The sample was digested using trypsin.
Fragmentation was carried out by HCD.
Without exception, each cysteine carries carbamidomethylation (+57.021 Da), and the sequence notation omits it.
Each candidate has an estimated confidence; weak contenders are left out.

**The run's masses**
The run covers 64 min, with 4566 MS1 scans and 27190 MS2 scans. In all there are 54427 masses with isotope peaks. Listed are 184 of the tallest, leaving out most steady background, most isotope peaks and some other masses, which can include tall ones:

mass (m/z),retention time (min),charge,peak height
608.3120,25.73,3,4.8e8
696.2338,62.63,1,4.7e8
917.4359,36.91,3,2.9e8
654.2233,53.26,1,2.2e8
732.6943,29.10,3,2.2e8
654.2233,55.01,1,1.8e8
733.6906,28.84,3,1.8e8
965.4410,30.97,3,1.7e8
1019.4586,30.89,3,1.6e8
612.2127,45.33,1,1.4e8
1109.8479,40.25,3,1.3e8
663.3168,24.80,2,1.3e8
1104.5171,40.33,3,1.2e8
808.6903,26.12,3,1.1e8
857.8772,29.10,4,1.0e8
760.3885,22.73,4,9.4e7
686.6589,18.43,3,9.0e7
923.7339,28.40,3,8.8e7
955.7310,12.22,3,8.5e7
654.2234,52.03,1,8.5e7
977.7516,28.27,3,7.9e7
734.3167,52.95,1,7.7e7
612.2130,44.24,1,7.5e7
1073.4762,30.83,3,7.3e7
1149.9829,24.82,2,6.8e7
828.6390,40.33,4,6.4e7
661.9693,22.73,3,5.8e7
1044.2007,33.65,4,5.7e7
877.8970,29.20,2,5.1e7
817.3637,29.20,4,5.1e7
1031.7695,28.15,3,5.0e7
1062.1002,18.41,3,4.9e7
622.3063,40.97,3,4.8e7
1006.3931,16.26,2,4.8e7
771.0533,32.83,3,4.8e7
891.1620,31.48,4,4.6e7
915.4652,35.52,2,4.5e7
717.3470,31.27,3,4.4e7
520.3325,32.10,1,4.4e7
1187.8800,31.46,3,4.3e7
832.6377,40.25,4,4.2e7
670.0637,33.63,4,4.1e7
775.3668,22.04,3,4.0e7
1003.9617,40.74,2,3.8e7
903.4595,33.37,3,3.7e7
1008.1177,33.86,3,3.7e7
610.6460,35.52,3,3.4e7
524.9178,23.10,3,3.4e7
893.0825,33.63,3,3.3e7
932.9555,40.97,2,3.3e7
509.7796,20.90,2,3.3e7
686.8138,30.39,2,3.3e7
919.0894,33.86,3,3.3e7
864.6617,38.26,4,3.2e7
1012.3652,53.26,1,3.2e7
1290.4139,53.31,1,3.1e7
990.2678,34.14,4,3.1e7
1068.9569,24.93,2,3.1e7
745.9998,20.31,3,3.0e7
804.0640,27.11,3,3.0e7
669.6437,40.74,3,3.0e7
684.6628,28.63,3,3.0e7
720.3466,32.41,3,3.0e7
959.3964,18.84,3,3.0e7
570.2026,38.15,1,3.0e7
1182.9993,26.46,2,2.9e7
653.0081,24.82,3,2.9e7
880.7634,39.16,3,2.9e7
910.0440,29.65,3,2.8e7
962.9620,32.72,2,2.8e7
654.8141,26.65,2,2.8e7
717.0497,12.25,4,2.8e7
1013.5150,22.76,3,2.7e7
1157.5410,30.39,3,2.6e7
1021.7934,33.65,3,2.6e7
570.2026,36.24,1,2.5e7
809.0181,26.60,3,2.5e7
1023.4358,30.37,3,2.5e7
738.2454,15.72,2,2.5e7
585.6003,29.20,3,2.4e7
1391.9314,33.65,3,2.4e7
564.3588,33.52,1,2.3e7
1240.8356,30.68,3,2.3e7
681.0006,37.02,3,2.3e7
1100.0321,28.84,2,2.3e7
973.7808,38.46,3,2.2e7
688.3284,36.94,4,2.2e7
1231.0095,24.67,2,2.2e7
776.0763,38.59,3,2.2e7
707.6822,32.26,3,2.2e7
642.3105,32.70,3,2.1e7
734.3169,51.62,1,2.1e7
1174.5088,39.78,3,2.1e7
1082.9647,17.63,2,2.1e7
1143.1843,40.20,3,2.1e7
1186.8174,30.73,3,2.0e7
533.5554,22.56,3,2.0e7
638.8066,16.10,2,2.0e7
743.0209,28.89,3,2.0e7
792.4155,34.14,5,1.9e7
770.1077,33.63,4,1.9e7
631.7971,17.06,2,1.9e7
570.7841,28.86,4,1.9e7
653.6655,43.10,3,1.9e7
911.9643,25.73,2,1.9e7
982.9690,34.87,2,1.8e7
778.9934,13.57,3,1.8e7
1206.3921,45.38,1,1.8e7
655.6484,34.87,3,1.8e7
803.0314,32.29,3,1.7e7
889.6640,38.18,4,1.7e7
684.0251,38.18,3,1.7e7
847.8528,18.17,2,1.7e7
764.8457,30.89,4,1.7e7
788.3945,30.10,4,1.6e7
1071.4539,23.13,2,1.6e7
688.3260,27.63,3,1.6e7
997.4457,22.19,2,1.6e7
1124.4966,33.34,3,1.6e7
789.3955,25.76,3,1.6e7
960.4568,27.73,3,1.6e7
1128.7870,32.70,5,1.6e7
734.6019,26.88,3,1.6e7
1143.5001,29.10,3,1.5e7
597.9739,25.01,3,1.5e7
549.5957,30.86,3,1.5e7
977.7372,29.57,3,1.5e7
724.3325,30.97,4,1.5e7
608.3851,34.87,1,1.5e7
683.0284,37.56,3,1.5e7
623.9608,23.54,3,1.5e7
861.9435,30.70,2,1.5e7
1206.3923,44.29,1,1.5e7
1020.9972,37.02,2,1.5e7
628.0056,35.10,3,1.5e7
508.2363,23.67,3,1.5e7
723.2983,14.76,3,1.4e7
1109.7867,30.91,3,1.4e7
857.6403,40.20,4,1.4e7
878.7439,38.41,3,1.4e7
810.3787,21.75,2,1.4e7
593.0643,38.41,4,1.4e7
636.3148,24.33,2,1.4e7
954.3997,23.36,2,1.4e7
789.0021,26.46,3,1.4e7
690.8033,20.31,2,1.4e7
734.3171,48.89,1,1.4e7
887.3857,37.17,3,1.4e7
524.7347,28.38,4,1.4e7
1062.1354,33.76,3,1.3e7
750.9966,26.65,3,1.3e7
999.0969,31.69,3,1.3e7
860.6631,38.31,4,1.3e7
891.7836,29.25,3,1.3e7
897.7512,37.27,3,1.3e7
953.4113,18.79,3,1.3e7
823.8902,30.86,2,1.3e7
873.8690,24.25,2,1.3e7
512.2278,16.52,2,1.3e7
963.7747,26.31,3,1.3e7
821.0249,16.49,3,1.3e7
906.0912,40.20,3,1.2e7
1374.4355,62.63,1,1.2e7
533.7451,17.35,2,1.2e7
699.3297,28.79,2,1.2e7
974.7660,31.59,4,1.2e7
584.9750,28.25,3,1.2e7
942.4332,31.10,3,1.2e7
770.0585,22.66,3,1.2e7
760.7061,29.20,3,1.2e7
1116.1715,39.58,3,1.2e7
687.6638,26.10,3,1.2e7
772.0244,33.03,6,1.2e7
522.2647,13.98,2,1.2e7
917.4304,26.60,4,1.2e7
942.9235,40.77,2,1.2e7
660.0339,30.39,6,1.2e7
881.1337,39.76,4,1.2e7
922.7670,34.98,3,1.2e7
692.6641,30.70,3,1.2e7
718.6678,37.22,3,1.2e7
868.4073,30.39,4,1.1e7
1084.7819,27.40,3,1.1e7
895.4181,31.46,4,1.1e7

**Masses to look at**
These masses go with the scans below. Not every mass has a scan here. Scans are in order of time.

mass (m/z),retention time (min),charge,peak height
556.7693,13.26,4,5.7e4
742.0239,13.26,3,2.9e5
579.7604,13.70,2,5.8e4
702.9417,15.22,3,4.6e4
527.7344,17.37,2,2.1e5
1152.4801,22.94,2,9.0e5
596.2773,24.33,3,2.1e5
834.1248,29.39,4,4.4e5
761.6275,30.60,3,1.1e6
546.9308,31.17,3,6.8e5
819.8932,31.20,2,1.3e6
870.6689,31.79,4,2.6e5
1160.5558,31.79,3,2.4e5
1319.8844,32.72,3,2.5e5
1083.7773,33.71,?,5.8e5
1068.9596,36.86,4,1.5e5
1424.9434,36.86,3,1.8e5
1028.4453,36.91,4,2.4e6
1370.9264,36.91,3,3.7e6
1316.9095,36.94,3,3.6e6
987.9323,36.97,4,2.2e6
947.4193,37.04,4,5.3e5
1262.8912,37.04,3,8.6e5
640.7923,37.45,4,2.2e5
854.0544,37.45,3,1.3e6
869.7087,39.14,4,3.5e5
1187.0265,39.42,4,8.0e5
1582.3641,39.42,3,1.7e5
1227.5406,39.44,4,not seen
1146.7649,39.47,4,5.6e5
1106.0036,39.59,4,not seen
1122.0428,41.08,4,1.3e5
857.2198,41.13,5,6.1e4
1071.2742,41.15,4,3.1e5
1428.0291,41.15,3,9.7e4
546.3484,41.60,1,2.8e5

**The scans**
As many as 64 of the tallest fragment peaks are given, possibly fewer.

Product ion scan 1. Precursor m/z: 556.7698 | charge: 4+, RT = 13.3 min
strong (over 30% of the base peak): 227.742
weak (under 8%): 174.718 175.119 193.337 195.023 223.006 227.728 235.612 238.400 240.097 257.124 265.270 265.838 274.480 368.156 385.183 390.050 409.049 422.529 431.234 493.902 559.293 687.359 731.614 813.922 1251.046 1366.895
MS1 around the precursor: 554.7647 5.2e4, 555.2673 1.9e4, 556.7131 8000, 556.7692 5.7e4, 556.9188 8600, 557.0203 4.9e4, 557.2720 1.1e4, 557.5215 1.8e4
Top hit: QQQQQQQQQQQQQQQQR, 90%
Labelled peaks: 175.119 -> y1, 431.234 -> y3, 559.293 -> y4, 687.359 -> y5, 257.124 -> b2, 385.183 -> b3, 240.097 -> b2-NH3, 368.156 -> b3-NH3

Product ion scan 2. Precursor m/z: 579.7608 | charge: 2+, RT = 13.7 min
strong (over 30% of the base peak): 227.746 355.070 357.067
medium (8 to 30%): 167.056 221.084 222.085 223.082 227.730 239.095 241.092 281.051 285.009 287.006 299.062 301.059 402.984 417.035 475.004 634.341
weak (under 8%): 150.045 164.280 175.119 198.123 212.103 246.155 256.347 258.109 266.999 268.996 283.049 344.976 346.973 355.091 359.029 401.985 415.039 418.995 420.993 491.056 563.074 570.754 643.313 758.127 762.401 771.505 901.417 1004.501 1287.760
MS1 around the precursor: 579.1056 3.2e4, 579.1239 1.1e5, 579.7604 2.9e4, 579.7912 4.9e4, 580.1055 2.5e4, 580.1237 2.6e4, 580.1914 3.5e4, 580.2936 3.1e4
Top hit: QENGSPAGGDAR, 90%
Labelled peaks: 175.119 -> y1, 246.155 -> y2, 643.313 -> y7, 901.417 -> y10, 258.109 -> b2, 570.754 -> precursor-H2O++

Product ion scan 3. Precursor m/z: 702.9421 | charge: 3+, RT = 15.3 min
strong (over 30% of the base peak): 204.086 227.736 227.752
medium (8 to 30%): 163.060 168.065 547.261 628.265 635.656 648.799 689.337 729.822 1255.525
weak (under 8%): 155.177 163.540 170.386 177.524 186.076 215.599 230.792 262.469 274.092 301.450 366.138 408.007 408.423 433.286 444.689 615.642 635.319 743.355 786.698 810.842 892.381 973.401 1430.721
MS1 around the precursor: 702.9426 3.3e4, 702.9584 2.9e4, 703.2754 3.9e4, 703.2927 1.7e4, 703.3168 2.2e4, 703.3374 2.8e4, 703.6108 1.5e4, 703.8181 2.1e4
Top hit: unassigned

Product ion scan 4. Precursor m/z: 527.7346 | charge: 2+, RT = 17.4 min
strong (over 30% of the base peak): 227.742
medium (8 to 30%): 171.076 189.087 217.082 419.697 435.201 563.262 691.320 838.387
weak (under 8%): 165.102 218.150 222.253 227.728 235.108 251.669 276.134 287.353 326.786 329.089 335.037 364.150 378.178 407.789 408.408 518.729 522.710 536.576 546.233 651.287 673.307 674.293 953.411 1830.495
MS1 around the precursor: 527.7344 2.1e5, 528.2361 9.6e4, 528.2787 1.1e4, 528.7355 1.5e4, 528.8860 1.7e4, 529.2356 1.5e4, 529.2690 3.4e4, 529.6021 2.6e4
Top hit: TDFQQGCAK, 99%
Labelled peaks: 218.150 -> y2, 378.178 -> y3, 435.201 -> y4, 563.262 -> y5, 691.320 -> y6, 838.387 -> y7, 419.697 -> y7++, 953.411 -> y8, 217.082 -> b2, 364.150 -> b3, 546.233 -> y5-NH3, 674.293 -> y6-NH3, 189.087 -> a2, 518.729 -> precursor-H2O++, 276.134 -> internal-FQ

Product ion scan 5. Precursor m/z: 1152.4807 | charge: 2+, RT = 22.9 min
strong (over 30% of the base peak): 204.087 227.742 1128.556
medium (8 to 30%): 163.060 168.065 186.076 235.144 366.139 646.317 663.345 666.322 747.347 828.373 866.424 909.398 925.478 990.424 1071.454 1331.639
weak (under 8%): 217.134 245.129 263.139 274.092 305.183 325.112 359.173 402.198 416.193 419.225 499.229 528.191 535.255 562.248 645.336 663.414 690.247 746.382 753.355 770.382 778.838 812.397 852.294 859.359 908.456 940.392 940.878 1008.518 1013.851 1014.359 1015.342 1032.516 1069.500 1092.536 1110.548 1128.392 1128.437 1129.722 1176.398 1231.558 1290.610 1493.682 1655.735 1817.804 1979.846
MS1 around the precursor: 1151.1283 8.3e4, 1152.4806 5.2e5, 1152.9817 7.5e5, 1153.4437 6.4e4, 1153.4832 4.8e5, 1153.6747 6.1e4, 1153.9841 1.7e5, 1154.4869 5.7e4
Top hit: YVPFNGTK with an N-glycan of about 1378 Da, composition not settled, 90%
Labelled peaks: 305.183 -> y3, 419.225 -> y4, 663.345 -> y6, 263.139 -> b2, 402.198 -> y4-NH3, 645.336 -> y6-H2O, 646.317 -> y6-NH3, 245.129 -> b2-H2O, 235.144 -> a2, 168.065 -> ox HexNAc-2H2O, 186.076 -> ox HexNAc-H2O, 204.087 -> ox HexNAc, 366.139 -> ox HexHexNAc, 528.191 -> ox Hex2HexNAc, 666.322 -> Y2++, 747.347 -> Y3++, 828.373 -> Y4++, 909.398 -> Y5++, 925.478 -> Y0, 1128.556 -> Y1, 1331.639 -> Y2, 1493.682 -> Y3, 1655.735 -> Y4, 1817.804 -> Y5, 359.173 -> internal-PFN, 416.193 -> internal-PFNG

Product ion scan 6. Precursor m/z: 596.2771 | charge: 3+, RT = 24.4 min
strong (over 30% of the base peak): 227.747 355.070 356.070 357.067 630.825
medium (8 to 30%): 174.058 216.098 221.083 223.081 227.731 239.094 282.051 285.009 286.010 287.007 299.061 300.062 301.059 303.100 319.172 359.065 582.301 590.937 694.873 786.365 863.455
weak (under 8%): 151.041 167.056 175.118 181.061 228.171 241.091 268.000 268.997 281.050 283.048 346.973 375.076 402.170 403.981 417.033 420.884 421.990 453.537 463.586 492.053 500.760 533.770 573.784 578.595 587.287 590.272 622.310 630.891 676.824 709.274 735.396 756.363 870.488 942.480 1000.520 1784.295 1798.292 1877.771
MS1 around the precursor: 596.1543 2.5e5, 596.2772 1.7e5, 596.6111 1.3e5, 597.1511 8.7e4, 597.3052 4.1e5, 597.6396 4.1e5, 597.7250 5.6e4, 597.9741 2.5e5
Top hit: SQGYGYMHQTSVSSVR, 80%
Labelled peaks: 175.118 -> y1, 735.396 -> y7, 863.455 -> y8, 1000.520 -> y9, 500.760 -> y9++, 786.365 -> y14++, 216.098 -> b2, 590.272 -> precursor-H2O+++

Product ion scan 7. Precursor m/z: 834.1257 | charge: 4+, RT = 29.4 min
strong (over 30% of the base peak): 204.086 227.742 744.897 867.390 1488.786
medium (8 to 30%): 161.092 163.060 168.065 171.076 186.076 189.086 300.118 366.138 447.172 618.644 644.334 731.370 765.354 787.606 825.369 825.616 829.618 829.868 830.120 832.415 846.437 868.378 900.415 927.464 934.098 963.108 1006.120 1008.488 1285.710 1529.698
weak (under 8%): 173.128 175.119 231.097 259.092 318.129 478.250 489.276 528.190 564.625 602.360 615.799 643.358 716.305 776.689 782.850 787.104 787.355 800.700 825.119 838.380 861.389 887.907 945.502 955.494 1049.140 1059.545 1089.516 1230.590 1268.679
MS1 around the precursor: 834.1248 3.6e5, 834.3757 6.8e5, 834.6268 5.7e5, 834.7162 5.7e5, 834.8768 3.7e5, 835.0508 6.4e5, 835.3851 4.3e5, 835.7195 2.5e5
Top hit: STEESTVSNATSVEHSSAPSDGSMSHELSNLR, 99%
Labelled peaks: 175.119 -> y1, 489.276 -> y4, 602.360 -> y5, 955.494 -> y8, 478.250 -> y8++, 1230.590 -> y11, 615.799 -> y11++, 1529.698 -> y14, 765.354 -> y14++, 887.907 -> y17++, 776.689 -> y22+++, 838.380 -> y24+++, 900.415 -> y26+++, 934.098 -> y27+++, 963.108 -> y28+++, 1006.120 -> y29+++, 1049.140 -> y30+++, 787.104 -> y30++++, 189.086 -> b2, 318.129 -> b3, 447.172 -> b4, 171.076 -> b2-H2O, 300.118 -> b3-H2O, 716.305 -> b7-H2O, 161.092 -> a2, 829.618 -> precursor-H2O++++, 829.868 -> precursor-NH3++++, 787.355 -> y30++++ isotope, 787.606 -> y30++++ 2nd isotope, 830.120 -> precursor-NH3++++ isotope

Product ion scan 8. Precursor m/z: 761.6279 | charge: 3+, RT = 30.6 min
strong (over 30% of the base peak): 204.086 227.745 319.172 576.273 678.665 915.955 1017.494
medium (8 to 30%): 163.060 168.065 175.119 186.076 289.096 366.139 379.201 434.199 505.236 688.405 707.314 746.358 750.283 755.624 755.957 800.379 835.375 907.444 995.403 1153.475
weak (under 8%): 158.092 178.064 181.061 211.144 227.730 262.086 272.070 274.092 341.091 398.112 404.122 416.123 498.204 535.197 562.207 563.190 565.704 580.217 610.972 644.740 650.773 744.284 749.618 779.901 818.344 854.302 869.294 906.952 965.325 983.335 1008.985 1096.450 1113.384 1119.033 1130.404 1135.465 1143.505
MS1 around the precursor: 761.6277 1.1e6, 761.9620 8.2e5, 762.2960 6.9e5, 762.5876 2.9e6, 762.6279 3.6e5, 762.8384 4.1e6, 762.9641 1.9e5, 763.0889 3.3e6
Top hit: QCSGFCENFGTCQMAADGSR, 99%
Labelled peaks: 175.119 -> y1, 319.172 -> y3, 434.199 -> y4, 505.236 -> y5, 576.273 -> y6, 707.314 -> y7, 835.375 -> y8, 995.403 -> y9, 498.204 -> y9++, 1096.450 -> y10, 1153.475 -> y11, 650.773 -> y12++, 289.096 -> b2, 580.217 -> b5, 869.294 -> b7, 983.335 -> b8, 1130.404 -> b9, 158.092 -> y1-NH3, 818.344 -> y8-NH3, 1135.465 -> y11-H2O, 272.070 -> b2-NH3, 416.123 -> b4-NH3, 562.207 -> b5-H2O, 563.190 -> b5-NH3, 965.325 -> b8-H2O, 1113.384 -> b9-NH3, 755.624 -> precursor-H2O+++, 755.957 -> precursor-NH3+++, 404.122 -> internal-CEN

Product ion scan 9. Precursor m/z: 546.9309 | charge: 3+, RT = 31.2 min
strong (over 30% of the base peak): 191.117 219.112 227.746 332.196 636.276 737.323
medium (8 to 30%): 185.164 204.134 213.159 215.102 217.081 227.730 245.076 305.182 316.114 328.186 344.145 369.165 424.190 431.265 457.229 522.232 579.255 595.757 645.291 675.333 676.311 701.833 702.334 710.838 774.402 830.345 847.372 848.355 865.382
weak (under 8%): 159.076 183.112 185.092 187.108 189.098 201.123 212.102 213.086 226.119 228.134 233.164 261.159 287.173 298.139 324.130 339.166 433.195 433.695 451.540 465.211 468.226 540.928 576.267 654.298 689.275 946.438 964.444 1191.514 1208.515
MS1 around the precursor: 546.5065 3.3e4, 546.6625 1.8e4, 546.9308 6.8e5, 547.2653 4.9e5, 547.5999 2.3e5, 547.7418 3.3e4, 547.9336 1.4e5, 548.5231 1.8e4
Top hit: AFLVDEVQTGGGCTGK, 99%
Labelled peaks: 204.134 -> y2, 305.182 -> y3, 465.211 -> y4, 522.232 -> y5, 579.255 -> y6, 636.276 -> y7, 737.323 -> y8, 369.165 -> y8++, 865.382 -> y9, 433.195 -> y9++, 964.444 -> y10, 1208.515 -> y12, 654.298 -> y13++, 710.838 -> y14++, 219.112 -> b2, 332.196 -> b3, 431.265 -> b4, 675.333 -> b6, 774.402 -> b7, 187.108 -> y2-NH3, 287.173 -> y3-H2O, 847.372 -> y9-H2O, 848.355 -> y9-NH3, 424.190 -> y9-H2O++, 946.438 -> y10-H2O, 595.757 -> y12-H2O++, 645.291 -> y13-H2O++, 701.833 -> y14-H2O++, 191.117 -> a2, 540.928 -> precursor-H2O+++, 159.076 -> internal-TG, 185.164 -> internal-LV-CO, 213.159 -> internal-LV, 215.102 -> internal-VD, 217.081 -> internal-DE-CO, 228.134 -> internal-VQ, 233.164 -> internal-FL-CO, 245.076 -> internal-DE, 261.159 -> internal-FL, 328.186 -> internal-LVD, 344.145 -> internal-VDE, 457.229 -> internal-LVDE, 433.695 -> y9++ isotope, 702.334 -> y14-H2O++ isotope

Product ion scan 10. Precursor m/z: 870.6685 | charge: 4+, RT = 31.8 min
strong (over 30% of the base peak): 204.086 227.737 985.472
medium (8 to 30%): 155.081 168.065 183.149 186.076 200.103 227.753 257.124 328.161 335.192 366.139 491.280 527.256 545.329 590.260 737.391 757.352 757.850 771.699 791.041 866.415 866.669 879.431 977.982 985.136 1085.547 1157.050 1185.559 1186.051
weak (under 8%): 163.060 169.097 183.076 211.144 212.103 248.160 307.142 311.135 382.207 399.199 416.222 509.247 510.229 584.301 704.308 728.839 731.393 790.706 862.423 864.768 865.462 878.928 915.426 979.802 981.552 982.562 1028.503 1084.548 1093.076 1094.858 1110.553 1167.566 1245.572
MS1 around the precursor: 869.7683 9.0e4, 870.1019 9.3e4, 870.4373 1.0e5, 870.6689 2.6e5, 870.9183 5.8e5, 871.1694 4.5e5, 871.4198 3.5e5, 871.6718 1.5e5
Top hit: AQGAAQPLSTGQGPCTPALEASHCSTGLGEPISTK, 90%
Labelled peaks: 248.160 -> y2, 335.192 -> y3, 545.329 -> y5, 731.393 -> y7, 977.982 -> y19++, 1028.503 -> y20++, 1157.050 -> y22++, 771.699 -> y22+++, 1185.559 -> y23++, 790.706 -> y23+++, 985.136 -> y29+++, 200.103 -> b2, 257.124 -> b3, 328.161 -> b4, 399.199 -> b5, 527.256 -> b6, 737.391 -> b8, 1110.553 -> b12, 1167.566 -> b13, 728.839 -> y14-NH3++, 183.076 -> b2-NH3, 311.135 -> b4-NH3, 509.247 -> b6-H2O, 510.229 -> b6-NH3, 866.415 -> precursor-NH3++++, 584.301 -> internal-PLSTGQ, 791.041 -> y23+++ isotope, 866.669 -> precursor-NH3++++ isotope, 985.472 -> y29+++ isotope, 1186.051 -> y23++ isotope

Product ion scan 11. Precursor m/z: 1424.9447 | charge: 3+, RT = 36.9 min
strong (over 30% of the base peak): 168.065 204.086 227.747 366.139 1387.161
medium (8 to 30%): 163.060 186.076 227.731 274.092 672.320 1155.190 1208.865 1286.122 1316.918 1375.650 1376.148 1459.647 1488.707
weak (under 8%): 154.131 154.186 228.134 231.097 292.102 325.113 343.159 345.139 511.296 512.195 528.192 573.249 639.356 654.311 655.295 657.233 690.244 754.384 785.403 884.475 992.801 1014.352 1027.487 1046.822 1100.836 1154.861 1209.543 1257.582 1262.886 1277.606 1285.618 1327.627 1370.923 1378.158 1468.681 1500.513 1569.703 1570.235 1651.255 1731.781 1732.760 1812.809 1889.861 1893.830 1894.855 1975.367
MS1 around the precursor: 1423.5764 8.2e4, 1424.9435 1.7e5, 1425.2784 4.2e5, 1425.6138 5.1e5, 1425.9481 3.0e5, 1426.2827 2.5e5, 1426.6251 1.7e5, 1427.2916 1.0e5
Top hit: TENLDVIVNISDTESWDQHVQK plus an N-glycan near 1703 Da; its composition is open, 90%
Labelled peaks: 511.296 -> y4, 639.356 -> y5, 754.384 -> y6, 1027.487 -> y8, 1257.582 -> y10, 1459.647 -> y12, 231.097 -> b2, 345.139 -> b3, 573.249 -> b5, 672.320 -> b6, 785.403 -> b7, 884.475 -> b8, 654.311 -> b6-H2O, 655.295 -> b6-NH3, 168.065 -> ox HexNAc-2H2O, 186.076 -> ox HexNAc-H2O, 204.086 -> ox HexNAc, 366.139 -> ox HexHexNAc, 528.192 -> ox Hex2HexNAc, 992.801 -> Y2+++, 1046.822 -> Y3+++, 1100.836 -> Y4+++, 1154.861 -> Y5+++, 1285.618 -> Y0++, 1387.161 -> Y1++, 1488.707 -> Y2++, 1731.781 -> Y5++, 228.134 -> internal-NL, 343.159 -> internal-NLD, 1155.190 -> Y5+++ isotope

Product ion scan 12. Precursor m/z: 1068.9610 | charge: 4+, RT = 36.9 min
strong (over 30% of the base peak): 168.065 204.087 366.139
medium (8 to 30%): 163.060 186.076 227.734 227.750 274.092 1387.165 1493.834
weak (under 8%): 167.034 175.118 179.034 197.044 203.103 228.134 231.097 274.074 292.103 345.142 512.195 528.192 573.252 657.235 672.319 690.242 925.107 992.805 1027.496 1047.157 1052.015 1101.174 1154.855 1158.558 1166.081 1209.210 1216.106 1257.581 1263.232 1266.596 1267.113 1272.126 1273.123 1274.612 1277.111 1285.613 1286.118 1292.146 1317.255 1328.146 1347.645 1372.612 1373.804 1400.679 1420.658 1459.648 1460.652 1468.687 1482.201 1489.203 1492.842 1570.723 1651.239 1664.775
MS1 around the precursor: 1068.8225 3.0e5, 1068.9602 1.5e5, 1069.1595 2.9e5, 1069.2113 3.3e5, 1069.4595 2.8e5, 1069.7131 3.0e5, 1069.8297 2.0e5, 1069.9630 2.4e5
Top hit: TENLDVIVNISDTESWDQHVQK carrying about 1703 Da of N-glycan of unsettled composition, 90%
Labelled peaks: 1027.496 -> y8, 1257.581 -> y10, 1372.612 -> y11, 1459.648 -> y12, 231.097 -> b2, 345.142 -> b3, 573.252 -> b5, 672.319 -> b6, 203.103 -> a2, 168.065 -> ox HexNAc-2H2O, 186.076 -> ox HexNAc-H2O, 204.087 -> ox HexNAc, 366.139 -> ox HexHexNAc, 528.192 -> ox Hex2HexNAc, 925.107 -> Y1+++, 992.805 -> Y2+++, 1154.855 -> Y5+++, 1285.613 -> Y0++, 1387.165 -> Y1++, 228.134 -> internal-NL, 1286.118 -> Y0++ isotope, 1460.652 -> y12 isotope

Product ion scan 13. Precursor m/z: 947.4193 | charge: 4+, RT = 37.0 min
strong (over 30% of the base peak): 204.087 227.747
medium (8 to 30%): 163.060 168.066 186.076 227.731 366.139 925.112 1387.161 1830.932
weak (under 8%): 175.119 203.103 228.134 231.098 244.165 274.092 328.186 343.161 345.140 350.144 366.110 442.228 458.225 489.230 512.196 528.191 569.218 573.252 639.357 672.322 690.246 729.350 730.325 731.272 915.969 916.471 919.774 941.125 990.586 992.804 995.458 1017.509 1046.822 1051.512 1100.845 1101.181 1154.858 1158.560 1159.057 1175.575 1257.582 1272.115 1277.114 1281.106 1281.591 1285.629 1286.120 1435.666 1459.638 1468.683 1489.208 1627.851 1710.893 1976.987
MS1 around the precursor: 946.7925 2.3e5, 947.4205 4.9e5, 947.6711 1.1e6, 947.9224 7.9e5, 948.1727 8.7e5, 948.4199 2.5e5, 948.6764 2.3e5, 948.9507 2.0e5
Top hit: TENLDVIVNISDTESWDQHVQK with an N-glycan of about 1216 Da, composition not settled, 90%
Labelled peaks: 639.357 -> y5, 1257.582 -> y10, 1459.638 -> y12, 730.325 -> y12++, 231.098 -> b2, 345.140 -> b3, 458.225 -> b4, 573.252 -> b5, 672.322 -> b6, 203.103 -> a2, 168.066 -> ox HexNAc-2H2O, 186.076 -> ox HexNAc-H2O, 204.087 -> ox HexNAc, 366.139 -> ox HexHexNAc, 528.191 -> ox Hex2HexNAc, 925.112 -> Y1+++, 992.804 -> Y2+++, 1046.822 -> Y3+++, 1100.845 -> Y4+++, 1154.858 -> Y5+++, 1285.629 -> Y0++, 1387.161 -> Y1++, 228.134 -> internal-NL, 328.186 -> internal-LDV, 343.161 -> internal-NLD, 442.228 -> internal-NLDV, 1101.181 -> Y4+++ isotope, 1286.120 -> Y0++ isotope

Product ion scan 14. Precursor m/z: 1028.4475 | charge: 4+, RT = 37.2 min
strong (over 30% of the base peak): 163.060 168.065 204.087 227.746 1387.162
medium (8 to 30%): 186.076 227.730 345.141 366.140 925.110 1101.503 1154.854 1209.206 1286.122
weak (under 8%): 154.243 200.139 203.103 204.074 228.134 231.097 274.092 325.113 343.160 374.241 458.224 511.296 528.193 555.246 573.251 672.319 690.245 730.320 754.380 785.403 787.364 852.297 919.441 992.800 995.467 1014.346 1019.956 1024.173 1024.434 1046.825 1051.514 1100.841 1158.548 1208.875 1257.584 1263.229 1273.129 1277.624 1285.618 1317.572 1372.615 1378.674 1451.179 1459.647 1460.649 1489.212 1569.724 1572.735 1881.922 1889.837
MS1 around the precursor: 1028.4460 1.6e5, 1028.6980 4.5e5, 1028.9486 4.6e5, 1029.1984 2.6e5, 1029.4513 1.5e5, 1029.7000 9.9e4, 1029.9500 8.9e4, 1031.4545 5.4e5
Top hit: TENLDVIVNISDTESWDQHVQK, glycosylated (about 1541 Da of glycan, composition uncertain), 90%
Labelled peaks: 374.241 -> y3, 511.296 -> y4, 754.380 -> y6, 1257.584 -> y10, 1372.615 -> y11, 1459.647 -> y12, 730.320 -> y12++, 1572.735 -> y13, 231.097 -> b2, 345.141 -> b3, 458.224 -> b4, 573.251 -> b5, 672.319 -> b6, 785.403 -> b7, 555.246 -> b5-H2O, 203.103 -> a2, 168.065 -> ox HexNAc-2H2O, 186.076 -> ox HexNAc-H2O, 204.087 -> ox HexNAc, 366.140 -> ox HexHexNAc, 528.193 -> ox Hex2HexNAc, 925.110 -> Y1+++, 992.800 -> Y2+++, 1046.825 -> Y3+++, 1100.841 -> Y4+++, 1154.854 -> Y5+++, 1285.618 -> Y0++, 1387.162 -> Y1++, 1569.724 -> Y3++, 200.139 -> internal-NL-CO, 228.134 -> internal-NL, 343.160 -> internal-NLD, 1286.122 -> Y0++ isotope, 1460.649 -> y12 isotope

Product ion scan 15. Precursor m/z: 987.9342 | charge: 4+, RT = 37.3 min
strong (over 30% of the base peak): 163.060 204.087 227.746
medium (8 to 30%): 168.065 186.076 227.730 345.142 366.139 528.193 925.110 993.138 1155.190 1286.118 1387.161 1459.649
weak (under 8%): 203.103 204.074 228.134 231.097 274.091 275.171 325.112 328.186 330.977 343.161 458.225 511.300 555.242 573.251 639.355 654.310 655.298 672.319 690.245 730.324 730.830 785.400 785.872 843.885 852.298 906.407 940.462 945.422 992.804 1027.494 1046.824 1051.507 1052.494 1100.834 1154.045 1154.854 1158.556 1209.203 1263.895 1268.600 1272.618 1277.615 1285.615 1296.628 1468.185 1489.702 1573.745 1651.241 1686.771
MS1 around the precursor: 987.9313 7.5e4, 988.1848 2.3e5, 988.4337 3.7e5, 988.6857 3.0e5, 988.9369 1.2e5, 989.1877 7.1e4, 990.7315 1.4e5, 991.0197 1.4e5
Top hit: TENLDVIVN[+1378.4757]ISDTESWDQHVQK, 90%
Labelled peaks: 275.171 -> y2, 511.300 -> y4, 639.355 -> y5, 940.462 -> y7, 1027.494 -> y8, 1459.649 -> y12, 730.324 -> y12++, 1686.771 -> y14, 843.885 -> y14++, 231.097 -> b2, 345.142 -> b3, 458.225 -> b4, 573.251 -> b5, 672.319 -> b6, 785.400 -> b7, 555.242 -> b5-H2O, 654.310 -> b6-H2O, 655.298 -> b6-NH3, 1296.628 -> b12-NH3, 203.103 -> a2, 168.065 -> ox HexNAc-2H2O, 186.076 -> ox HexNAc-H2O, 204.087 -> ox HexNAc, 366.139 -> ox HexHexNAc, 528.193 -> ox Hex2HexNAc, 925.110 -> Y1+++, 992.804 -> Y2+++, 1046.824 -> Y3+++, 1100.834 -> Y4+++, 1154.854 -> Y5+++, 1285.615 -> Y0++, 1387.161 -> Y1++, 228.134 -> internal-NL, 328.186 -> internal-LDV, 343.161 -> internal-NLD, 730.830 -> y12++ isotope, 993.138 -> Y2+++ isotope, 1155.190 -> Y5+++ isotope, 1286.118 -> Y0++ isotope

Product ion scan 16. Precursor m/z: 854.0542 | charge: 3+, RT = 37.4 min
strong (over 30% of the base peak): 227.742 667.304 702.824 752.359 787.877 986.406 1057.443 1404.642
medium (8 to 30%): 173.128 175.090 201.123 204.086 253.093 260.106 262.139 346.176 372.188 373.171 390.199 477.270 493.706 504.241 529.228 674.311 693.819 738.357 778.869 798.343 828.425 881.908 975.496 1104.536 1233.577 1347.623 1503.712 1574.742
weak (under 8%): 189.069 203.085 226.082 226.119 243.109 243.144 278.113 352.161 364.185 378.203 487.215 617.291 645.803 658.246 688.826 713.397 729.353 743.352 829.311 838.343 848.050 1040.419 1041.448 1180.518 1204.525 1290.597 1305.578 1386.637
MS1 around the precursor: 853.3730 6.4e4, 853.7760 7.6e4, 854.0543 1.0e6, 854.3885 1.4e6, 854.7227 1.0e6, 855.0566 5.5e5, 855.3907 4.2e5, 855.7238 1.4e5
Top hit: VTYLVHDFEEGGGVAMGMYNQDK, 99%
Labelled peaks: 262.139 -> y2, 390.199 -> y3, 504.241 -> y4, 667.304 -> y5, 798.343 -> y6, 986.406 -> y8, 493.706 -> y8++, 1057.443 -> y9, 529.228 -> y9++, 1180.518 -> y21++, 201.123 -> b2, 364.185 -> b3, 477.270 -> b4, 713.397 -> b6, 828.425 -> b7, 975.496 -> b8, 1104.536 -> b9, 1233.577 -> b10, 617.291 -> b10++, 1290.597 -> b11, 645.803 -> b11++, 1347.623 -> b12, 674.311 -> b12++, 1404.642 -> b13, 702.824 -> b13++, 1503.712 -> b14, 752.359 -> b14++, 1574.742 -> b15, 787.877 -> b15++, 881.908 -> b17++, 372.188 -> y3-H2O, 373.171 -> y3-NH3, 487.215 -> y4-NH3, 838.343 -> y7-NH3, 1040.419 -> y9-NH3, 346.176 -> b3-H2O, 1386.637 -> b13-H2O, 693.819 -> b13-H2O++, 743.352 -> b14-H2O++, 778.869 -> b15-H2O++, 173.128 -> a2, 848.050 -> precursor-H2O+++, 175.090 -> internal-AM-CO, 189.069 -> internal-MG, 203.085 -> internal-AM, 243.109 -> internal-NQ, 253.093 -> internal-HD, 260.106 -> internal-AMG, 278.113 -> internal-YN, 352.161 -> internal-VHD, 378.203 -> internal-TYL

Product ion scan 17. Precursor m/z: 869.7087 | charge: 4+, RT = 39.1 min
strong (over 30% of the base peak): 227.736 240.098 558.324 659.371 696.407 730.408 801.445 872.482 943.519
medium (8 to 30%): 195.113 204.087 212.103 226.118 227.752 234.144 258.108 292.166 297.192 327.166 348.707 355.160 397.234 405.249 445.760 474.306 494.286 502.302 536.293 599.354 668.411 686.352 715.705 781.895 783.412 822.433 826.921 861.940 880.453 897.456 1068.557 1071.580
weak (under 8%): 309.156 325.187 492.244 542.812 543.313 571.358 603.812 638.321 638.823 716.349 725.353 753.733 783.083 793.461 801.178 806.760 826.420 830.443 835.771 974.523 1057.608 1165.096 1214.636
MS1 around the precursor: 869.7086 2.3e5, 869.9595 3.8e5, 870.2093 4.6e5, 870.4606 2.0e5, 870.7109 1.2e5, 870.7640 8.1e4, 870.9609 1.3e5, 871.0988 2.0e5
Top hit: [+42.0106]-SQPPPPPPLPPPPPPPEAPQTSSSLAAAATPGGLSK, 90%
Labelled peaks: 234.144 -> y2, 558.324 -> y6, 659.371 -> y7, 730.408 -> y8, 801.445 -> y9, 872.482 -> y10, 943.519 -> y11, 822.433 -> y18++, 1165.096 -> y25++, 258.108 -> b2, 355.160 -> b3, 240.098 -> b2-H2O, 725.353 -> b7-H2O, 327.166 -> a3, 212.103 -> internal-PGG, 292.166 -> internal-PPP, 325.187 -> internal-PGGL, 405.249 -> internal-PPPL, 492.244 -> internal-PPPEA, 502.302 -> internal-PPPPL, 599.354 -> internal-PPPPPL

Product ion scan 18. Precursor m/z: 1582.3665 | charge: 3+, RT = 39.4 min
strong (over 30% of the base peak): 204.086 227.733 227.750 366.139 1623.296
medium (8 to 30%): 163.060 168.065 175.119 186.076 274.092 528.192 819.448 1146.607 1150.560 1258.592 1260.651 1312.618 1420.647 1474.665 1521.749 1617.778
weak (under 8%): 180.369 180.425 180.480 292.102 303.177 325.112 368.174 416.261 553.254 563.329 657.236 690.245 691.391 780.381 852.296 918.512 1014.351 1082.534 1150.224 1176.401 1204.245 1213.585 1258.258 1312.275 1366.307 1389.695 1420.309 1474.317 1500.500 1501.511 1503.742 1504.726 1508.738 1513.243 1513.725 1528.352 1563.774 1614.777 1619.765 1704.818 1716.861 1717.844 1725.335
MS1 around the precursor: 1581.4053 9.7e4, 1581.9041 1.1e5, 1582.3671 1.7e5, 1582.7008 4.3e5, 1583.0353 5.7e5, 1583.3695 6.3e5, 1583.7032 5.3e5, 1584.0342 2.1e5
Top hit: VMHGGANITGFQIVNNENPMVQQFIQR with an N-glycan of about 1703 Da, composition not settled, 90%
Labelled peaks: 175.119 -> y1, 303.177 -> y2, 416.261 -> y3, 563.329 -> y4, 691.391 -> y5, 819.448 -> y6, 918.512 -> y7, 1146.607 -> y9, 1260.651 -> y10, 1389.695 -> y11, 1503.742 -> y12, 1617.778 -> y13, 1716.861 -> y14, 368.174 -> b3, 553.254 -> b6, 780.381 -> b8, 1213.585 -> b12, 1521.749 -> b15-H2O, 168.065 -> ox HexNAc-2H2O, 186.076 -> ox HexNAc-H2O, 204.086 -> ox HexNAc, 366.139 -> ox HexHexNAc, 528.192 -> ox Hex2HexNAc, 1082.534 -> Y1+++, 1150.224 -> Y2+++, 1204.245 -> Y3+++, 1258.258 -> Y4+++, 1312.275 -> Y5+++, 1623.296 -> Y1++, 1150.560 -> Y2+++ isotope, 1258.592 -> Y4+++ isotope, 1312.618 -> Y5+++ isotope

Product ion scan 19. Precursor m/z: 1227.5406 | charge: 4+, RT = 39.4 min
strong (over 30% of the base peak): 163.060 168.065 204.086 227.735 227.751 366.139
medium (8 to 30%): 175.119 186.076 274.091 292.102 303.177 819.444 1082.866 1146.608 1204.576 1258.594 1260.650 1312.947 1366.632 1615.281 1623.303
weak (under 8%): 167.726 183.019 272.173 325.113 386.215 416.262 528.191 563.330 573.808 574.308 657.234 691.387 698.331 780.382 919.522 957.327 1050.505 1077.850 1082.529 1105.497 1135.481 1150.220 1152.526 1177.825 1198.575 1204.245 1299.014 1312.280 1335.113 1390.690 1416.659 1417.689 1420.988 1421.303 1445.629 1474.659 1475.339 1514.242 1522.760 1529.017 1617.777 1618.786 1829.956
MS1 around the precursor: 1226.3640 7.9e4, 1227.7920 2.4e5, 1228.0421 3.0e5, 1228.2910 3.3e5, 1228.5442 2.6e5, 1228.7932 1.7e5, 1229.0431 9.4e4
Top hit: VMHGGANITGFQIVNNENPMVQQFIQR, glycosylated (about 1865 Da of glycan, composition uncertain), 90%
Labelled peaks: 175.119 -> y1, 303.177 -> y2, 416.262 -> y3, 563.330 -> y4, 691.387 -> y5, 819.444 -> y6, 1146.608 -> y9, 573.808 -> y9++, 1260.650 -> y10, 1617.777 -> y13, 780.382 -> b8, 168.065 -> ox HexNAc-2H2O, 186.076 -> ox HexNAc-H2O, 204.086 -> ox HexNAc, 366.139 -> ox HexHexNAc, 528.191 -> ox Hex2HexNAc, 1082.529 -> Y1+++, 1150.220 -> Y2+++, 1204.245 -> Y3+++, 1312.280 -> Y5+++, 1623.303 -> Y1++, 574.308 -> y9++ isotope, 1082.866 -> Y1+++ isotope, 1204.576 -> Y3+++ isotope, 1618.786 -> y13 isotope

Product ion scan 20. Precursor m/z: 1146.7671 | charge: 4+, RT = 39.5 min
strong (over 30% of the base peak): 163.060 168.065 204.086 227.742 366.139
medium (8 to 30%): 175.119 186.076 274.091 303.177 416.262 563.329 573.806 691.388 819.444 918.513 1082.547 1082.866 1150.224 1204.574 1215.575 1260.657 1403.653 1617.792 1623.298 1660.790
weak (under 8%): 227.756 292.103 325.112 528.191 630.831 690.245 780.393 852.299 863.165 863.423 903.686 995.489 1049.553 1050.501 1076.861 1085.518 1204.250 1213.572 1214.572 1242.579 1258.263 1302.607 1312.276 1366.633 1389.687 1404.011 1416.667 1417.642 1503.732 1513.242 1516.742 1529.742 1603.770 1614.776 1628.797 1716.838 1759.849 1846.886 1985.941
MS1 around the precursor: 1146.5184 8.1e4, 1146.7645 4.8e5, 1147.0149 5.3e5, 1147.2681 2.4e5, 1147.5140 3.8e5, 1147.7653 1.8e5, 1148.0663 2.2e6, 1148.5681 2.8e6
Top hit: VMHGGANITGFQIVNNENPMVQQFIQR with an N-glycan of about 1541 Da, composition not settled, taking the precursor as the M+1 isotope peak, 90%
Labelled peaks: 175.119 -> y1, 303.177 -> y2, 416.262 -> y3, 563.329 -> y4, 691.388 -> y5, 819.444 -> y6, 918.513 -> y7, 1049.553 -> y8, 573.806 -> y9++, 1260.657 -> y10, 630.831 -> y10++, 1389.687 -> y11, 1503.732 -> y12, 1617.792 -> y13, 1716.838 -> y14, 1085.518 -> b11, 1213.572 -> b12, 863.423 -> b9-H2O, 168.065 -> ox HexNAc-2H2O, 186.076 -> ox HexNAc-H2O, 204.086 -> ox HexNAc, 366.139 -> ox HexHexNAc, 528.191 -> ox Hex2HexNAc, 1150.224 -> Y2+++, 1204.250 -> Y3+++, 1258.263 -> Y4+++, 1312.276 -> Y5+++, 1623.298 -> Y1++, 1204.574 -> Y3+++ isotope, 1214.572 -> b12 isotope

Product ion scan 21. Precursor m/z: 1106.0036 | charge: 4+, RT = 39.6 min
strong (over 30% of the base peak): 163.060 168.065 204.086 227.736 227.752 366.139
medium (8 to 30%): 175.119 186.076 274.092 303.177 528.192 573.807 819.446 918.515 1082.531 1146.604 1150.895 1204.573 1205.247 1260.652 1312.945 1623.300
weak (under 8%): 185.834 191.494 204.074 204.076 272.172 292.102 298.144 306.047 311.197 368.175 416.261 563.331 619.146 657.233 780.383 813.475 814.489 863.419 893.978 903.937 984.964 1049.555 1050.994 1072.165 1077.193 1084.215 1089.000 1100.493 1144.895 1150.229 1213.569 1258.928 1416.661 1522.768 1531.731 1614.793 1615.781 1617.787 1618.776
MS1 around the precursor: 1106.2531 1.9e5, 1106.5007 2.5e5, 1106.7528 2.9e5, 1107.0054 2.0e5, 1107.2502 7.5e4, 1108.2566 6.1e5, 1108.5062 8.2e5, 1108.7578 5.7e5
Top hit: VMHGGANITGFQIVNNENPMVQQFIQR plus an N-glycan near 1378 Da; its composition is open, 90%
Labelled peaks: 175.119 -> y1, 303.177 -> y2, 416.261 -> y3, 563.331 -> y4, 819.446 -> y6, 918.515 -> y7, 1049.555 -> y8, 1146.604 -> y9, 573.807 -> y9++, 1260.652 -> y10, 1617.787 -> y13, 368.175 -> b3, 780.383 -> b8, 1213.569 -> b12, 863.419 -> b9-H2O, 168.065 -> ox HexNAc-2H2O, 186.076 -> ox HexNAc-H2O, 204.086 -> ox HexNAc, 366.139 -> ox HexHexNAc, 528.192 -> ox Hex2HexNAc, 1082.531 -> Y1+++, 1150.229 -> Y2+++, 1623.300 -> Y1++

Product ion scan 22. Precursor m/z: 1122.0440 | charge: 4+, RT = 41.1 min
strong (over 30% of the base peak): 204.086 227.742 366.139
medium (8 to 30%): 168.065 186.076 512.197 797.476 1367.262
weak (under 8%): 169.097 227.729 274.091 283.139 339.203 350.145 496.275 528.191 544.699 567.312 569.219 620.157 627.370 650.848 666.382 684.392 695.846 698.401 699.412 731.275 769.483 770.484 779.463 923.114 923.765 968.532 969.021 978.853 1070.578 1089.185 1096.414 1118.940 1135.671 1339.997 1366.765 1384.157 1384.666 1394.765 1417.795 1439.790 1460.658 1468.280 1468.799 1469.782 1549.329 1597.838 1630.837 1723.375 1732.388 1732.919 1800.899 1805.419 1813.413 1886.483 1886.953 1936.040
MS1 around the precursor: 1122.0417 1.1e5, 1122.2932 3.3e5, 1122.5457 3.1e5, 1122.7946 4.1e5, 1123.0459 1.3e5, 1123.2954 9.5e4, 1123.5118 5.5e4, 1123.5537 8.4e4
Top hit: ALVTLEGIPAAVPGQPAELQLNVTK plus an N-glycan near 1956 Da; its composition is open, 90%
Labelled peaks: 1394.765 -> y13, 627.370 -> b6, 684.392 -> b7, 797.476 -> b8, 1135.671 -> b12, 1417.795 -> b15, 666.382 -> b7-H2O, 779.463 -> b8-H2O, 769.483 -> a8, 168.065 -> ox HexNAc-2H2O, 186.076 -> ox HexNAc-H2O, 204.086 -> ox HexNAc, 366.139 -> ox HexHexNAc, 512.197 -> ox HexHexNAcFuc, 528.191 -> ox Hex2HexNAc, 1366.765 -> Y1++, 1439.790 -> Y1+Fuc++, 1549.329 -> Y3++, 169.097 -> internal-PA, 283.139 -> internal-PGQ, 339.203 -> internal-GIPA, 1367.262 -> Y1++ isotope

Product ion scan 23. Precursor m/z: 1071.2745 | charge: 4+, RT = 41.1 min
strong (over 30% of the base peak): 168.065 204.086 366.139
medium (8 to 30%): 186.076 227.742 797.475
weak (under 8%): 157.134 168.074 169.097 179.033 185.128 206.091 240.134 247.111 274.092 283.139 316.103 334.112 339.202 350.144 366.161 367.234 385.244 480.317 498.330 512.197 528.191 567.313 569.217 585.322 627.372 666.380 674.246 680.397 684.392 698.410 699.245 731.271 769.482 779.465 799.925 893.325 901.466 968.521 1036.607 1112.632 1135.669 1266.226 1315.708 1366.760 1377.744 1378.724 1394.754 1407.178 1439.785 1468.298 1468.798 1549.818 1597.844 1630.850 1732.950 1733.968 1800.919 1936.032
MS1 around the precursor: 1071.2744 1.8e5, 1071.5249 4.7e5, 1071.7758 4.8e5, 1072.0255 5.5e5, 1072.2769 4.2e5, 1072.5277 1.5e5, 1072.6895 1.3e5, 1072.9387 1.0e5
Top hit: ALVTLEGIPAAVPGQPAELQLNVTK plus an N-glycan near 1753 Da; its composition is open, 90%
Labelled peaks: 1112.632 -> y10, 1394.754 -> y13, 1732.950 -> y17, 185.128 -> b2, 385.244 -> b4, 498.330 -> b5, 627.372 -> b6, 684.392 -> b7, 797.475 -> b8, 1036.607 -> b11, 1135.669 -> b12, 1377.744 -> y13-NH3, 367.234 -> b4-H2O, 480.317 -> b5-H2O, 666.380 -> b7-H2O, 779.465 -> b8-H2O, 157.134 -> a2, 769.482 -> a8, 168.065 -> ox HexNAc-2H2O, 186.076 -> ox HexNAc-H2O, 204.086 -> ox HexNAc, 366.139 -> ox HexHexNAc, 512.197 -> ox HexHexNAcFuc, 528.191 -> ox Hex2HexNAc, 1366.760 -> Y1++, 1439.785 -> Y1+Fuc++, 1468.298 -> Y2++, 169.097 -> internal-PA, 240.134 -> internal-PAA, 283.139 -> internal-PGQ, 339.202 -> internal-GIPA, 1733.968 -> y17 isotope

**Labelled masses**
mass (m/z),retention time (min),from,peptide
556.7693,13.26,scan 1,QQQQQQQQQQQQQQQQR
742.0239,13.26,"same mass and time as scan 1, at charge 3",QQQQQQQQQQQQQQQQR
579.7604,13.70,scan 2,QENGSPAGGDAR
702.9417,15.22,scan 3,unknown
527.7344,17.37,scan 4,TDFQQGCAK
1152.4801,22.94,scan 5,"YVPFNGTK, glycosylated (about 1378 Da of glycan, composition uncertain)"
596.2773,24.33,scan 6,SQGYGYMHQTSVSSVR (uncertain)
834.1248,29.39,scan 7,STEESTVSNATSVEHSSAPSDGSMSHELSNLR
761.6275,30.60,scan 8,QCSGFCENFGTCQMAADGSR
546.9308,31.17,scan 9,AFLVDEVQTGGGCTGK
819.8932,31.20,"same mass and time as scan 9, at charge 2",AFLVDEVQTGGGCTGK
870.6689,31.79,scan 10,AQGAAQPLSTGQGPCTPALEASHCSTGLGEPISTK
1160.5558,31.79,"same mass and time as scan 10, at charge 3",AQGAAQPLSTGQGPCTPALEASHCSTGLGEPISTK
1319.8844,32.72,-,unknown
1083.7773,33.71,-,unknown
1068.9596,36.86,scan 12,"TENLDVIVNISDTESWDQHVQK with an N-glycan of about 1703 Da, composition not settled"
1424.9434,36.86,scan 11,"TENLDVIVNISDTESWDQHVQK with an N-glycan of about 1703 Da, composition not settled"
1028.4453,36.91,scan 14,TENLDVIVNISDTESWDQHVQK carrying about 1541 Da of N-glycan of unsettled composition
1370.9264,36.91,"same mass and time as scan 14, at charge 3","TENLDVIVNISDTESWDQHVQK, glycosylated (about 1541 Da of glycan, composition uncertain)"
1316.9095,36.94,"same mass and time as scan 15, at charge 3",TENLDVIVN[+1378.4757]ISDTESWDQHVQK
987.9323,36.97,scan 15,TENLDVIVN[+1378.4757]ISDTESWDQHVQK
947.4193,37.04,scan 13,TENLDVIVNISDTESWDQHVQK plus an N-glycan near 1216 Da; its composition is open
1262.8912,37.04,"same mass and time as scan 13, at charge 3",TENLDVIVNISDTESWDQHVQK plus an N-glycan near 1216 Da; its composition is open
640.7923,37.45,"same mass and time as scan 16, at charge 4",VTYLVHDFEEGGGVAMGMYNQDK
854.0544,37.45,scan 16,VTYLVHDFEEGGGVAMGMYNQDK
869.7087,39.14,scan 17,[+42.0106]-SQPPPPPPLPPPPPPPEAPQTSSSLAAAATPGGLSK
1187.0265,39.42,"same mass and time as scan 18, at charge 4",VMHGGANITGFQIVNNENPMVQQFIQR plus an N-glycan near 1703 Da; its composition is open
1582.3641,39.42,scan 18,VMHGGANITGFQIVNNENPMVQQFIQR plus an N-glycan near 1703 Da; its composition is open
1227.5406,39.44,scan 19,"VMHGGANITGFQIVNNENPMVQQFIQR, glycosylated (about 1865 Da of glycan, composition uncertain)"
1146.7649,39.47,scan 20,"VMHGGANITGFQIVNNENPMVQQFIQR with an N-glycan of about 1541 Da, composition not settled, taking the precursor as the M+1 isotope peak"
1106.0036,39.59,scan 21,"VMHGGANITGFQIVNNENPMVQQFIQR, glycosylated (about 1378 Da of glycan, composition uncertain)"
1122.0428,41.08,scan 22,"ALVTLEGIPAAVPGQPAELQLNVTK with an N-glycan of about 1956 Da, composition not settled"
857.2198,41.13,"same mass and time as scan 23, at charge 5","ALVTLEGIPAAVPGQPAELQLNVTK, glycosylated (about 1753 Da of glycan, composition uncertain)"
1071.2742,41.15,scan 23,"ALVTLEGIPAAVPGQPAELQLNVTK, glycosylated (about 1753 Da of glycan, composition uncertain)"
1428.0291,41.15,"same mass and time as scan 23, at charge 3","ALVTLEGIPAAVPGQPAELQLNVTK with an N-glycan of about 1753 Da, composition not settled"
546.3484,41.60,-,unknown